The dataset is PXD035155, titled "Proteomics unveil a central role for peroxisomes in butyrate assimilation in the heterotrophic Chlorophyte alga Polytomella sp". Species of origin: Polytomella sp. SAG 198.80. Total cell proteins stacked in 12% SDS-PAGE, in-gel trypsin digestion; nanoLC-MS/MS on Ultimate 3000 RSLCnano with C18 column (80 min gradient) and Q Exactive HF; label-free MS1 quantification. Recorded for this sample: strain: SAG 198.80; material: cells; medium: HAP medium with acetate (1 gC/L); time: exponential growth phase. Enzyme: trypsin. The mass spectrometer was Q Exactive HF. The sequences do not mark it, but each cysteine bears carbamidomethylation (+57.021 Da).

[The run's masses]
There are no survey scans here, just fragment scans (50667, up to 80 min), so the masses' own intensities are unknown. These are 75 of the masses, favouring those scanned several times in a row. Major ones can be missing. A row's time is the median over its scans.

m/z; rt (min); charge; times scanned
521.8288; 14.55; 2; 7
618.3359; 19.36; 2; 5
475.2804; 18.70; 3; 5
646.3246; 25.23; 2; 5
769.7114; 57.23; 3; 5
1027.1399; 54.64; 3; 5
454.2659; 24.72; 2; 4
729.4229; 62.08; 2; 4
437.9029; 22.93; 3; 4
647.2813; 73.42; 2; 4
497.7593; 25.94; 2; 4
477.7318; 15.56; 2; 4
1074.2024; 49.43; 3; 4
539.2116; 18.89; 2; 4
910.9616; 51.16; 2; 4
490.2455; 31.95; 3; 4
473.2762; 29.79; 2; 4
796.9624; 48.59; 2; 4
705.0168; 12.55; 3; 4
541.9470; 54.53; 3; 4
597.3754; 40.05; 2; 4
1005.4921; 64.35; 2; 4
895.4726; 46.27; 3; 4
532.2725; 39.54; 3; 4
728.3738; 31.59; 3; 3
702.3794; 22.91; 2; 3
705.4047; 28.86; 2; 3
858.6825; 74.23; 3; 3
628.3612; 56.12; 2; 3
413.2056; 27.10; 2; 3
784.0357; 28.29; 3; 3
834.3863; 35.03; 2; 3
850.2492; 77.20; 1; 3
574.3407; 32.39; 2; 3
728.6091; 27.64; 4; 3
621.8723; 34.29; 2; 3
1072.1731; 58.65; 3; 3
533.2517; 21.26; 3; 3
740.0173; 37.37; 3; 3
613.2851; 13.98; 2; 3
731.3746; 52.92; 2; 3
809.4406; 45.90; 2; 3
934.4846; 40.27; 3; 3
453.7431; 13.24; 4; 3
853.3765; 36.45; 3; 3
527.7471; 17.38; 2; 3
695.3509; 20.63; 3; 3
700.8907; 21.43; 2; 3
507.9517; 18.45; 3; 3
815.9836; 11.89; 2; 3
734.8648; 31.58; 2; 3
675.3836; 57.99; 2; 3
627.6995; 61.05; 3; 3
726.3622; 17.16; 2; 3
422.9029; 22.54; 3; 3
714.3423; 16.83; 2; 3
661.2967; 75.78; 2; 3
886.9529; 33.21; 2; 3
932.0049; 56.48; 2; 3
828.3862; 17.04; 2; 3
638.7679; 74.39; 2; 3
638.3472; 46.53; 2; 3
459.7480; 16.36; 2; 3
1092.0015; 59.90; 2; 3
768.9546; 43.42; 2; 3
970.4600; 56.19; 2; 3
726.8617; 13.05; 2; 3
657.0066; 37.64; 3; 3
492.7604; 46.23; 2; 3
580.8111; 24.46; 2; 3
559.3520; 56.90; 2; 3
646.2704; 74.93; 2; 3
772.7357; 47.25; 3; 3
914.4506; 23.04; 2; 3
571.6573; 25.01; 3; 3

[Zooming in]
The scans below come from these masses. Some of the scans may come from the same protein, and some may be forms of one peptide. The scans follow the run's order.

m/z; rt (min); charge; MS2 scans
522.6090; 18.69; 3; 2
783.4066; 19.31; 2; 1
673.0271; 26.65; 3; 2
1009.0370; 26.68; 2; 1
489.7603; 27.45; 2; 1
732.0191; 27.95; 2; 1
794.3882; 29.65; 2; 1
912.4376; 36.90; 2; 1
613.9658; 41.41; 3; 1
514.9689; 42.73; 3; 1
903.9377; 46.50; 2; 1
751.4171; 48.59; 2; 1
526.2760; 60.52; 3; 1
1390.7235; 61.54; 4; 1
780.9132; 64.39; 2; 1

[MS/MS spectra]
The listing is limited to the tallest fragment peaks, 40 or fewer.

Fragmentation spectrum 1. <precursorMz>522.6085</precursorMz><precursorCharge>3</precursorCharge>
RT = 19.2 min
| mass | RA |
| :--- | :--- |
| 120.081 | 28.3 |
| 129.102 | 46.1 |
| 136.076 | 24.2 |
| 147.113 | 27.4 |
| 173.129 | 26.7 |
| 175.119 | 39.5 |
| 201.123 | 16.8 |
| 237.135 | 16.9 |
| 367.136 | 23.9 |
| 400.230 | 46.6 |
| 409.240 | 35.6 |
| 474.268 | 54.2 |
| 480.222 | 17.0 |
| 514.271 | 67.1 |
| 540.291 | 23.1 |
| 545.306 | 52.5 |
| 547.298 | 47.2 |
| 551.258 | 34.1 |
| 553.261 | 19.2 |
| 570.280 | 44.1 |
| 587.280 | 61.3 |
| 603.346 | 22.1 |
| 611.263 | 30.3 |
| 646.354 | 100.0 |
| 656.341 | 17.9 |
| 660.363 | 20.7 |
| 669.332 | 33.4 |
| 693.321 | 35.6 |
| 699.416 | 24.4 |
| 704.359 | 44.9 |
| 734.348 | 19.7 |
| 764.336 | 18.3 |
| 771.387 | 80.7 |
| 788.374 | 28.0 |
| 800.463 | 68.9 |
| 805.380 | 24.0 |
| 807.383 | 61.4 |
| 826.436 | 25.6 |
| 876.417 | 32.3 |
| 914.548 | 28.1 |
Best candidate: DNHIAAAGGITAAVER - 99%
Peak labels: 646.354 y6 | 807.383 b9 | 474.268 y4 | 545.306 y5 | 175.119 y1 | 551.258 b5 | 367.136 b3 | 660.363 y14-17(2+) | 480.222 b4

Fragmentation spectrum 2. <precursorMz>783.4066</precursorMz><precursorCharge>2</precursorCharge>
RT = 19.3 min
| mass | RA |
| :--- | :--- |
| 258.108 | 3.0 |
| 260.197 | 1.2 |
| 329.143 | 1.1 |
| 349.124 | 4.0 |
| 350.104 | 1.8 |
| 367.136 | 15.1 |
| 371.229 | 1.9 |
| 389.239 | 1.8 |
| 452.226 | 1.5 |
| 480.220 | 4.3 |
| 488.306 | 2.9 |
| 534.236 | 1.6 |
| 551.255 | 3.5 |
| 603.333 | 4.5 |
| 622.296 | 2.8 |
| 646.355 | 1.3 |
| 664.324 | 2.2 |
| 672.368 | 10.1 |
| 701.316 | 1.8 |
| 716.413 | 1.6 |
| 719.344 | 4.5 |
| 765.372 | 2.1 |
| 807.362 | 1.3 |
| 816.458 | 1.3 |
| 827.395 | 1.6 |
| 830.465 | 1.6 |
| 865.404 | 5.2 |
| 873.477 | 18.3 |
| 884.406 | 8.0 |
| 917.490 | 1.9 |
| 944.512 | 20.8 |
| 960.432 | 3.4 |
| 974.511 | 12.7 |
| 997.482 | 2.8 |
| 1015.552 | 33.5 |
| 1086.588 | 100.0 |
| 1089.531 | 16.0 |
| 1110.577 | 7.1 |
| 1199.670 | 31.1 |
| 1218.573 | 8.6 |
The same neutral mass as scan 1, in a different charge state and at about the same time. Shared peaks include scan 1's b3, b4, b5 and y6.
Best candidate: DNHIAAAGGITAAVER - 99%
Peak labels: 1086.588 y12 | 1015.552 y11 | 1199.670 y13 | 944.512 y10 | 873.477 y9 | 367.136 b3 | 480.220 b4 | 349.124 b3-18 | 551.255 b5 | 622.296 b6 | 350.104 b3-17 | 534.236 b5-17 | 452.226 b10-17(2+) | 646.355 y6 | 816.458 y8 | 807.362 b9
Probable second peptide in the scan: STSAEDGSNLDVELK/2 at m/z 782.87, with 260.197 y2 | 389.239 y3 | 488.306 y4 | 603.333 y5 | 716.413 y6 | 830.465 y7 | 917.490 y8 | 974.511 y9

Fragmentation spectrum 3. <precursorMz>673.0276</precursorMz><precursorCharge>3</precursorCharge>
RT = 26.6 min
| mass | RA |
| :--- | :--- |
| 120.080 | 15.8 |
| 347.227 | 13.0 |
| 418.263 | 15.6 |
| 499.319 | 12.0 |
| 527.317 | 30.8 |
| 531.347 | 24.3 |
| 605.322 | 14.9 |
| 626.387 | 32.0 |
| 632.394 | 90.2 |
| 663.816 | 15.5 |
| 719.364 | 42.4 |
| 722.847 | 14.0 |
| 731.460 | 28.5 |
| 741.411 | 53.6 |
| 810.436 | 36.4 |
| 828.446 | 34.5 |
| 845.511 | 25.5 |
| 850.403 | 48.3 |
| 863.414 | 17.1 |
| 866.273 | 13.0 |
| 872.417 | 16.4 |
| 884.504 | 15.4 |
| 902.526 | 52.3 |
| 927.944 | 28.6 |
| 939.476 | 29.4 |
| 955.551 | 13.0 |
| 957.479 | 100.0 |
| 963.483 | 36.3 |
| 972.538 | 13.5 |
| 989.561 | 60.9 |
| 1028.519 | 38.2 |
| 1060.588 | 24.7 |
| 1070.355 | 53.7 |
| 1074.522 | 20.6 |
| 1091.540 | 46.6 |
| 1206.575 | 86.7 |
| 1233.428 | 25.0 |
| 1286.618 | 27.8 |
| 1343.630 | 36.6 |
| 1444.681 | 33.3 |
Best candidate: KIDGLVDSEASGNVTLATVK - 99%
Peak labels: 957.479 b9 | 632.394 y6 | 989.561 y10 | 741.411 b7 | 902.526 y9 | 1028.519 b10 | 810.436 b8-18 | 828.446 b8 | 626.387 b6 | 527.317 b5 | 939.476 b9-18 | 731.460 y7 | 1286.618 b13 | 845.511 y8 | 1060.588 y11 | 531.347 y5 | 418.263 y4 | 972.538 y10-17 | 347.227 y3 | 499.319 a5

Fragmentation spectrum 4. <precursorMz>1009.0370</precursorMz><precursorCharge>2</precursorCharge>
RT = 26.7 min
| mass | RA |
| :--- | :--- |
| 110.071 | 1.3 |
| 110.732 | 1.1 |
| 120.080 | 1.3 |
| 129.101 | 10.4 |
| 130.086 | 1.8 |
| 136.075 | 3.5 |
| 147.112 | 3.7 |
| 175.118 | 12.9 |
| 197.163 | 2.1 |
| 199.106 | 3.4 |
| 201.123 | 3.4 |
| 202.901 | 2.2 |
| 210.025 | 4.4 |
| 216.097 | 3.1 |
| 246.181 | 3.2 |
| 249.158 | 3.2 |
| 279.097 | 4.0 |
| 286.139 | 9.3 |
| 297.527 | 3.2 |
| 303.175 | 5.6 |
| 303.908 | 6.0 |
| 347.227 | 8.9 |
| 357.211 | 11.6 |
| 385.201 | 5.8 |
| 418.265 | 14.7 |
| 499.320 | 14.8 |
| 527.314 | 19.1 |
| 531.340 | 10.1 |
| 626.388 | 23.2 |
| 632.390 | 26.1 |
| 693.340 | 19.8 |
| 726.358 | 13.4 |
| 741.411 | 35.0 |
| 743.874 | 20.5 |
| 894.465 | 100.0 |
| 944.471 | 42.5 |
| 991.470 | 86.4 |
The same neutral mass as scan 3, in a different charge state and at about the same time. The peaks in common include that scan's b5, b6, b7, y3, y4, y5 and y6.
Best candidate: KIDGLVDSEASGNVTLATVK - 99%
Peak labels: 741.411 b7 | 632.390 y6 | 626.388 b6 | 743.874 b15(2+) | 693.340 b14(2+) | 527.314 b5 | 499.320 a5 | 418.265 y4 | 357.211 b3 | 129.101 y1-18 | 531.340 y5 | 286.139 int IDG | 347.227 y3 | 147.112 y1 | 246.181 y2 | 216.097 int ASG | 130.086 y1-17

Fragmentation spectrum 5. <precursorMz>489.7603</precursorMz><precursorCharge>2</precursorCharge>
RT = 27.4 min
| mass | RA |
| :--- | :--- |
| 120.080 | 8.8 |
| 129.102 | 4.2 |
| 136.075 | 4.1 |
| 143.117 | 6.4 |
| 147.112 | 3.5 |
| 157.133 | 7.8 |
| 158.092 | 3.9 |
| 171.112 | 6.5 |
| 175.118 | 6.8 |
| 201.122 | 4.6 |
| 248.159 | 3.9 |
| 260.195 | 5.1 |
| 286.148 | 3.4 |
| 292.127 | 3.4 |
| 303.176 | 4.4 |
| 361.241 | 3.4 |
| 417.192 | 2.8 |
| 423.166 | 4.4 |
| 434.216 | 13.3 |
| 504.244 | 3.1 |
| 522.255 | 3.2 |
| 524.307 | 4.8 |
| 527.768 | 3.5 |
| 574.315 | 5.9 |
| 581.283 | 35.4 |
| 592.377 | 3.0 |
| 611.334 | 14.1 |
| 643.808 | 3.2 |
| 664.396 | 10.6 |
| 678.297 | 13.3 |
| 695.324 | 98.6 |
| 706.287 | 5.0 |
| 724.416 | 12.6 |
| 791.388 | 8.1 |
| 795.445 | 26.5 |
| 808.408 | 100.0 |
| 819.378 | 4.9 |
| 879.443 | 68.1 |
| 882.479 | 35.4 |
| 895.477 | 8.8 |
Best candidate: VALNFMQR - 99%
Peak labels: 808.408 y6 | 695.324 y5 | 879.443 y7 | 581.283 y4 | 678.297 y5-17 | 434.216 y3 | 120.080 imm F | 791.388 y6-17 | 175.118 y1 | 171.112 b2 | 143.117 a2 | 303.176 y2 | 158.092 y1-17 | 286.148 y2-17 | 417.192 y3-17

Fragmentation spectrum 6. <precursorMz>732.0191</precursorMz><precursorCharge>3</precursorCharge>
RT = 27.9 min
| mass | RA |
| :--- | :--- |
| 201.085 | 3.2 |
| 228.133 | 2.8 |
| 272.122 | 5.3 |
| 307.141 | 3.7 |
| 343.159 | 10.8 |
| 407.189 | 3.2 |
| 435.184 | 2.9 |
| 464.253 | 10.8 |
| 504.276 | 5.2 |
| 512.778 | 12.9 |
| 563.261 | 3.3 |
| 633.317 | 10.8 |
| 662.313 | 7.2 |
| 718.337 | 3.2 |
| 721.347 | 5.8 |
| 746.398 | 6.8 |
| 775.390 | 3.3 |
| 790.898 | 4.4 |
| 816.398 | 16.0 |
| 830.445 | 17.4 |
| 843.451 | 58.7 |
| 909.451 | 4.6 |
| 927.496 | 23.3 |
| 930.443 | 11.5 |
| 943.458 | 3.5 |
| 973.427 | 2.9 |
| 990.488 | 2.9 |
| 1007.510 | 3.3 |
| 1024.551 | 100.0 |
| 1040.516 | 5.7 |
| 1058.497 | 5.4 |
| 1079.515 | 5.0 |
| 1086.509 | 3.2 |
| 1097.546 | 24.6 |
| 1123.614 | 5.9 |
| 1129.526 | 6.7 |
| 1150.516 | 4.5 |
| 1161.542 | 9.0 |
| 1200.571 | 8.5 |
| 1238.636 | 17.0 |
Best candidate: AEAYIAGQN(+0.98)LGNM(+15.99)PIEVETR selected as M+1 - 55%; AEAYIAGQNLGNM(+15.99)PIEVETR selected as M+2 - 15%; AEAYIAGQ(+0.98)NLGNM(+15.99)PIEVETR selected as M+1 - 15%
The extra dalton could be deamidation or an isotope peak.
Peak labels for the first candidate: 843.451 y7 | 1097.546 y10-64 | 633.317 y5 | 1161.542 y10 | 746.398 y6 | 272.122 b3 | 504.276 y4 | 1086.509 y9-18 | 407.189 a4 | 201.085 b2 | 435.184 b4 | 990.488 y8

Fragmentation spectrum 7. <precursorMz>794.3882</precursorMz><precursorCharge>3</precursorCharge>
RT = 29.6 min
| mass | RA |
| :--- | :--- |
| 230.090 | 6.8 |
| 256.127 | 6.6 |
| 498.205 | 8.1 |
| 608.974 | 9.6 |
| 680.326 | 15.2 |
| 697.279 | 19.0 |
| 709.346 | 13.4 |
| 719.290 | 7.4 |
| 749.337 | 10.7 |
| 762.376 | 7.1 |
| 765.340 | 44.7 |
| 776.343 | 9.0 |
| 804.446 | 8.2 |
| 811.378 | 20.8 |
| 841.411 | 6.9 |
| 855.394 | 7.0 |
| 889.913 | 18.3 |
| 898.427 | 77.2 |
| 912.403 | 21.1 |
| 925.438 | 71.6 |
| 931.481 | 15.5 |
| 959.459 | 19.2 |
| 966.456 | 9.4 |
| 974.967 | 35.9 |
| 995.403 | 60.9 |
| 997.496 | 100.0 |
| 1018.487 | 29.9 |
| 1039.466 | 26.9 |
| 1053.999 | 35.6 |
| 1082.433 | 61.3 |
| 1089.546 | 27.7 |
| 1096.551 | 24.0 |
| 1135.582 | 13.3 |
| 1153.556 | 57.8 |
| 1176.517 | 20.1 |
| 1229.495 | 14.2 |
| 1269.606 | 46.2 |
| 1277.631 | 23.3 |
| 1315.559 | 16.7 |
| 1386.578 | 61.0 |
Best candidate: TTAASVAEESEGERGVVAGDFLGK selected as M+1 - 60%
Peak labels: 925.438 y18(2+) | 974.967 y19(2+) | 1053.999 y21(2+) | 1018.487 y20(2+) | 1089.546 y22(2+) | 889.913 y17(2+) | 966.456 y19-17(2+) | 256.127 b3-18

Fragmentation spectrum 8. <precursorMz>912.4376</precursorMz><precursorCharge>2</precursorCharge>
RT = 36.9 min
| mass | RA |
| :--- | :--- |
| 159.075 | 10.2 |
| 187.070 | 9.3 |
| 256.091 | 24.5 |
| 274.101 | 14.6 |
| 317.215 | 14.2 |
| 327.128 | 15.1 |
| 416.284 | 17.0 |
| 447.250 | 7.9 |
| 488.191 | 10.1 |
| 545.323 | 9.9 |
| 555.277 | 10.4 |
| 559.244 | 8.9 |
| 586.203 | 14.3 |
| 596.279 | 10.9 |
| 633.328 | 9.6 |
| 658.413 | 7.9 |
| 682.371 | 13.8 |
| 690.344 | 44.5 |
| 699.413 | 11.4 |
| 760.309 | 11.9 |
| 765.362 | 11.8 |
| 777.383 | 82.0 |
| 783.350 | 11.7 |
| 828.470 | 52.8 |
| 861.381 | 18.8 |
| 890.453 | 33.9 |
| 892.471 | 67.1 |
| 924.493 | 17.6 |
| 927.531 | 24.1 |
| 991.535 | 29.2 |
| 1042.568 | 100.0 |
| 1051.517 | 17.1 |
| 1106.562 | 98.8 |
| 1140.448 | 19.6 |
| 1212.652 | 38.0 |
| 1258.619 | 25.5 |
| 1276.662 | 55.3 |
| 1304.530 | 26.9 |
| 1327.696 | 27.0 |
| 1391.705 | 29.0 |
Best candidate: DASASDGIDVSM(+15.99)LEVAVK selected as M+1 - 99%
Peak labels: 1042.568 y10-64 | 1106.562 y10 | 892.471 y8 | 1276.662 y12 | 828.470 y8-64 | 991.535 y9 | 1391.705 y13 | 1327.696 y13-64 | 256.091 b3-18 | 416.284 y4 | 327.128 b4-18 | 274.101 b3 | 586.203 b7-18 | 317.215 y3 | 159.075 a2 | 545.323 y5 | 187.070 b2 | 658.413 y6

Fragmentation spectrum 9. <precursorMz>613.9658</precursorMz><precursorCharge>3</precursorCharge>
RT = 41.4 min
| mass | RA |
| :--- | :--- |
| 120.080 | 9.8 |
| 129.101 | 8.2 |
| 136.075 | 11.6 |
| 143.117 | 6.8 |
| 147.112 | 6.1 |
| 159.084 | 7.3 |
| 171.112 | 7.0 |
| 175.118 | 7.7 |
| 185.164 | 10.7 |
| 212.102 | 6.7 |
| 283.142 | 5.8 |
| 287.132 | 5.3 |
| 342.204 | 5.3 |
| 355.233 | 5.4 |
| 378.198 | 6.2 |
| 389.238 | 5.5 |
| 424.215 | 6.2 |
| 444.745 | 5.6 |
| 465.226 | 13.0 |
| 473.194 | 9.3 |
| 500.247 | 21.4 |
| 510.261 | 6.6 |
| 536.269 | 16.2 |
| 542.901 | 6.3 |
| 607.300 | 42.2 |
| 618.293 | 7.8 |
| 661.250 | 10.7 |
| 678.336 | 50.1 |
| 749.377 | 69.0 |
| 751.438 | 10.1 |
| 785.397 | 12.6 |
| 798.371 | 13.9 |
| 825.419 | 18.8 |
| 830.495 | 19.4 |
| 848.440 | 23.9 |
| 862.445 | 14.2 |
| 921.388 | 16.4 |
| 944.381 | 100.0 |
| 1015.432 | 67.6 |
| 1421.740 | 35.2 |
Best candidate: MSGVATATAAMVAAAASSGSK - 90%
Peak labels: 749.377 y9 | 678.336 y8 | 607.300 y7 | 848.440 y10 | 536.269 y6 | 465.226 y5 | 129.101 y1-18 | 618.293 b7 | 378.198 y4 | 147.112 y1

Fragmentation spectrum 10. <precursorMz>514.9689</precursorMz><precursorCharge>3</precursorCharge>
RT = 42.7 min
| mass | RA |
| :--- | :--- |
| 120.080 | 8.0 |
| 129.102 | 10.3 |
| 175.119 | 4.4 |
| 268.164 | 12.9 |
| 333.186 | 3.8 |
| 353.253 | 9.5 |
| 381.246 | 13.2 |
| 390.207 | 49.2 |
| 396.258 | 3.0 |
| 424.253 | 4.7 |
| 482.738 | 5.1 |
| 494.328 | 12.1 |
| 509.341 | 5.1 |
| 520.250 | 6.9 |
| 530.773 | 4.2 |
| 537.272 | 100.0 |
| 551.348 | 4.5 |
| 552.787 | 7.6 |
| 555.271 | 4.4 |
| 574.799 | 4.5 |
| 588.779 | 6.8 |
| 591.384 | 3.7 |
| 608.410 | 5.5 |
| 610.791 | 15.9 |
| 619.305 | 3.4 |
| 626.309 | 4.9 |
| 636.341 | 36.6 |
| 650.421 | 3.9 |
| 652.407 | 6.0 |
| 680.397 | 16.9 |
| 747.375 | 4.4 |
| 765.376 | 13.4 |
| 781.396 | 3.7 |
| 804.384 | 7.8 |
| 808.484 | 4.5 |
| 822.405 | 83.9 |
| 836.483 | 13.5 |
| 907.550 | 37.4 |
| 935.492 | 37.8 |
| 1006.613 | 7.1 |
Best candidate: VKPGLILGEVFGSAR - 99%
Peak labels: 537.272 y5 | 822.405 y8 | 390.207 y4 | 935.492 y9 | 907.550 b9 | 636.341 y6 | 765.376 y7 | 381.246 b8-17(2+) | 268.164 int PGL | 494.328 int PGLIL | 120.080 imm F | 804.384 y8-18 | 1006.613 b10 | 520.250 y5-17 | 608.410 b6 | 551.348 int PGLILG | 175.119 y1 | 747.375 y7-18 | 333.186 y3 | 591.384 b6-17 | 619.305 y6-17 | 396.258 int KPGL

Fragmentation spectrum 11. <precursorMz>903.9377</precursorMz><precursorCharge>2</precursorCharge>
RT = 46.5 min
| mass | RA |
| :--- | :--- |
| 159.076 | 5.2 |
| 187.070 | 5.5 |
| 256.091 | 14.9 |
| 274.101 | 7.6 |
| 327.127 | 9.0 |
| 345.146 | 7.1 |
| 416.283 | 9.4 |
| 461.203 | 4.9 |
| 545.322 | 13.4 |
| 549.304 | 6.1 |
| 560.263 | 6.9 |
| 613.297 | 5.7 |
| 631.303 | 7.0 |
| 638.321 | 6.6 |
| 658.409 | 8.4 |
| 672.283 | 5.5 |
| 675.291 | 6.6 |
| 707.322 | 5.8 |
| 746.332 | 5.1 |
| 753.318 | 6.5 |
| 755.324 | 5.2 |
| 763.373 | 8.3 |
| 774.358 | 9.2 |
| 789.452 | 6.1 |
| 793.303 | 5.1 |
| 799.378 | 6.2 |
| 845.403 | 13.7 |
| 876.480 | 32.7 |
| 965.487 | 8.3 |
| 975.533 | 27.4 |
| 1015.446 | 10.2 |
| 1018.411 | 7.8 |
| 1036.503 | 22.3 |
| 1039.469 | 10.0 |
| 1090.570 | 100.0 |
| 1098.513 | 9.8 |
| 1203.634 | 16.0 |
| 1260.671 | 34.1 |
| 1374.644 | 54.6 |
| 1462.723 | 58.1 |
Best candidate: DASASDGIDVSMLEVAVK - 99%
Peak labels: 1090.570 y10 | 1462.723 y14 | 1260.671 y12 | 876.480 y8 | 975.533 y9 | 256.091 b3-18 | 545.322 y5 | 416.283 y4 | 327.127 b4-18 | 658.409 y6 | 1018.411 b11 | 274.101 b3 | 789.452 y7 | 187.070 b2 | 159.076 a2 | 461.203 int SMLE

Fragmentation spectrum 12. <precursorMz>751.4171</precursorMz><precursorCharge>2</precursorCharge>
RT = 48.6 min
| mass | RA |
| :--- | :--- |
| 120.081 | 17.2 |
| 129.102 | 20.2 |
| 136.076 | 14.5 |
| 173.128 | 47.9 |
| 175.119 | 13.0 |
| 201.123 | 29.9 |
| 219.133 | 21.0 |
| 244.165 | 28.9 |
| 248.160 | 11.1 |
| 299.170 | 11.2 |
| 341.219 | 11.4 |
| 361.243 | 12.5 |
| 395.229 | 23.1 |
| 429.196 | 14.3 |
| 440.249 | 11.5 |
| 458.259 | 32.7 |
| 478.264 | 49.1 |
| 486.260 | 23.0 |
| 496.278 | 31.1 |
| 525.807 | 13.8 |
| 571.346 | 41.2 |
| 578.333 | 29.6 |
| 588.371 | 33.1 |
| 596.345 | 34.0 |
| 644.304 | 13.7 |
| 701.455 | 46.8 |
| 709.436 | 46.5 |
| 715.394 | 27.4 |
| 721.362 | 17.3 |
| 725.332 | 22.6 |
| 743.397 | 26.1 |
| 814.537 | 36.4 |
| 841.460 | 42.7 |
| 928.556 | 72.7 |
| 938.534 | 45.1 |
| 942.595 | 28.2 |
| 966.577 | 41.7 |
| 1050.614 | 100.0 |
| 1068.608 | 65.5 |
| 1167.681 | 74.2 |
Best candidate: LGEEMQLLGAVITK - 99%
Peak labels: 701.455 y7 | 571.346 y6-17 | 814.537 y8 | 588.371 y6 | 942.595 y9 | 129.102 y1-18 | 429.196 b4 | 361.243 y3 | 248.160 y2

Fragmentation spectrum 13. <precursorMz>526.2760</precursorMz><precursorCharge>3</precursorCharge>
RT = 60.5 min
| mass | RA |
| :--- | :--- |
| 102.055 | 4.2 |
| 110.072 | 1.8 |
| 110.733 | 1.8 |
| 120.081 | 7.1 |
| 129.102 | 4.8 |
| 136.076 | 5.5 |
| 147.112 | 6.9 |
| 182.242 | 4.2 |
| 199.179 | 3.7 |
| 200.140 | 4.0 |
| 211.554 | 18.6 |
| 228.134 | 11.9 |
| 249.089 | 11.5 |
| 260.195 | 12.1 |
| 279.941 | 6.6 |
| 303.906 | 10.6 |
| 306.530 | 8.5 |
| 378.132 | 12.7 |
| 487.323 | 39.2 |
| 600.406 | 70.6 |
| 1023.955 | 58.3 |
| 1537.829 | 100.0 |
Best candidate: TM(+15.99)EELDEILNILK - 99%
Peak labels: 600.406 y5 | 487.323 y4 | 378.132 b3 | 260.195 y2 | 249.089 b2 | 147.112 y1 | 129.102 y1-18 | 102.055 imm E

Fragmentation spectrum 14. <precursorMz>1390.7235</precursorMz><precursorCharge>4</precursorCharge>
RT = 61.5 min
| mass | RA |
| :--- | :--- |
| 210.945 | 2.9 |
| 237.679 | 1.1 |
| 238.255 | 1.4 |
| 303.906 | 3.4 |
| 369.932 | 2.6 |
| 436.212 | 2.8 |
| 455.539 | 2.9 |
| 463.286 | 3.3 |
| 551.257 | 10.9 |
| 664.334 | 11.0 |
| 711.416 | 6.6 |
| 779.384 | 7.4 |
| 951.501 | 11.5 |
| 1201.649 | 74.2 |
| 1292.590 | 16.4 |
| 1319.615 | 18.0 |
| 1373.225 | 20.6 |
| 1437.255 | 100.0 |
Best candidate: unknown

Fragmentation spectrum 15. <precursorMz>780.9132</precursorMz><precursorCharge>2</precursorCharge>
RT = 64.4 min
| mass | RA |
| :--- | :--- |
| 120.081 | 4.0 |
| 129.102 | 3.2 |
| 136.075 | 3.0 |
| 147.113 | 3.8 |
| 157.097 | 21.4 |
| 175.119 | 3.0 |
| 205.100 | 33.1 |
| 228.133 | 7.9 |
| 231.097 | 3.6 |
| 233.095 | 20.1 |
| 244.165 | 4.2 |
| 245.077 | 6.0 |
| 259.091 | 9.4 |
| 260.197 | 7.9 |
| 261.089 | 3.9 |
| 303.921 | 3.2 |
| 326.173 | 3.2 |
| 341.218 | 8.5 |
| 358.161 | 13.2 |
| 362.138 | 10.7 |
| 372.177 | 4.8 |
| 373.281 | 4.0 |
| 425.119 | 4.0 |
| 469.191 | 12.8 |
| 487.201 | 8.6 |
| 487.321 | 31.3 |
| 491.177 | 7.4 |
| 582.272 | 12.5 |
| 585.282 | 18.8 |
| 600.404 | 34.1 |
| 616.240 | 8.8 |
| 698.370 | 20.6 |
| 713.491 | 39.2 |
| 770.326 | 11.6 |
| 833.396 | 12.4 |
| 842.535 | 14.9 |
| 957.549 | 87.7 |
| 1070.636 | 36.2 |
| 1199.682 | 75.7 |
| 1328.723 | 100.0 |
Relative to scan 13, this peptide measures about 15.99 Da lighter. Recurring here: scan 13's y1, y2, y4 and y5. Shifted by that mass: that scan's b2 to 233.095, b3 to 362.138.
Best candidate: TMEELDEILNILK - 99%
Peak labels: 1328.723 y11 | 957.549 y8 | 1199.682 y10 | 713.491 y6 | 1070.636 y9 | 600.404 y5 | 205.100 a2 | 487.321 y4 | 233.095 b2 | 842.535 y7 | 358.161 int ELD | 362.138 b3 | 259.091 int EE | 487.201 int EELD | 341.218 int ILN | 260.197 y2 | 228.133 int LN | 491.177 b4 | 245.077 int DE | 372.177 int EEL | 373.281 y3 | 261.089 int ME | 147.113 y1 | 231.097 int EE-28 | 129.102 y1-18

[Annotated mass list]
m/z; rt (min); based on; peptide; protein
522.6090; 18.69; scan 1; DNHIAAAGGITAAVER; Nicotinate-nucleotide pyrophosphorylase [carboxylating] (A0A7S0USH4)
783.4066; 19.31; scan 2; DNHIAAAGGITAAVER; Nicotinate-nucleotide pyrophosphorylase [carboxylating] (A0A7S0USH4)
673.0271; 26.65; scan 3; KIDGLVDSEASGNVTLATVK; Nicotinate-nucleotide pyrophosphorylase [carboxylating] (A0A7S0USH4)
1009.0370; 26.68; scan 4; KIDGLVDSEASGNVTLATVK; Nicotinate-nucleotide pyrophosphorylase [carboxylating] (A0A7S0USH4)
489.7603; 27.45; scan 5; VALNFMQR; Nicotinate-nucleotide pyrophosphorylase [carboxylating] (A0A7S0USH4)
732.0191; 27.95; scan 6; AEAYIAGQN(+0.98)LGNM(+15.99)PIEVETR selected as M+1 (uncertain); Nicotinate-nucleotide pyrophosphorylase [carboxylating] (A0A7S0USH4)
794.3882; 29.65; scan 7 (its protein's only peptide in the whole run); TTAASVAEESEGERGVVAGDFLGK selected as M+1 (uncertain); ATP-dependent (S)-NAD(P)H-hydrate dehydratase (A0A7S0YE54), if the peptide is right (rests on one peptide)
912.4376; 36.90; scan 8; DASASDGIDVSM(+15.99)LEVAVK selected as M+1; Nicotinate-nucleotide pyrophosphorylase [carboxylating] (A0A7S0USH4)
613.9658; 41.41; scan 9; MSGVATATAAMVAAAASSGSK; Nicotinate-nucleotide pyrophosphorylase [carboxylating] (A0A7S0USH4)
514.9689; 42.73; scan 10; VKPGLILGEVFGSAR; Nicotinate-nucleotide pyrophosphorylase [carboxylating] (A0A7S0USH4)
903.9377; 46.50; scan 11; DASASDGIDVSMLEVAVK; Nicotinate-nucleotide pyrophosphorylase [carboxylating] (A0A7S0USH4)
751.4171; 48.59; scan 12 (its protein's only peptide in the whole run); LGEEMQLLGAVITK; ATP-dependent (S)-NAD(P)H-hydrate dehydratase (A0A7S0YE54) (rests on one peptide)
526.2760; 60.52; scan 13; TM(+15.99)EELDEILNILK; Nicotinate-nucleotide pyrophosphorylase [carboxylating] (A0A7S0USH4)
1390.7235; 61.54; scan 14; unknown; -
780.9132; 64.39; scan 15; TMEELDEILNILK; Nicotinate-nucleotide pyrophosphorylase [carboxylating] (A0A7S0USH4)

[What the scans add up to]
- Scans 1, 2, 3, 4, 5, 6, 8, 9, 10, 11, 13 and 15: 8 peptides of Nicotinate-nucleotide pyrophosphorylase [carboxylating] (PPAR00522_LOCUS2048, A0A7S0USH4, Polytomella parva). These scans cover residues 89-103, 111-139, 180-228 and 253-290 of its 322 residues.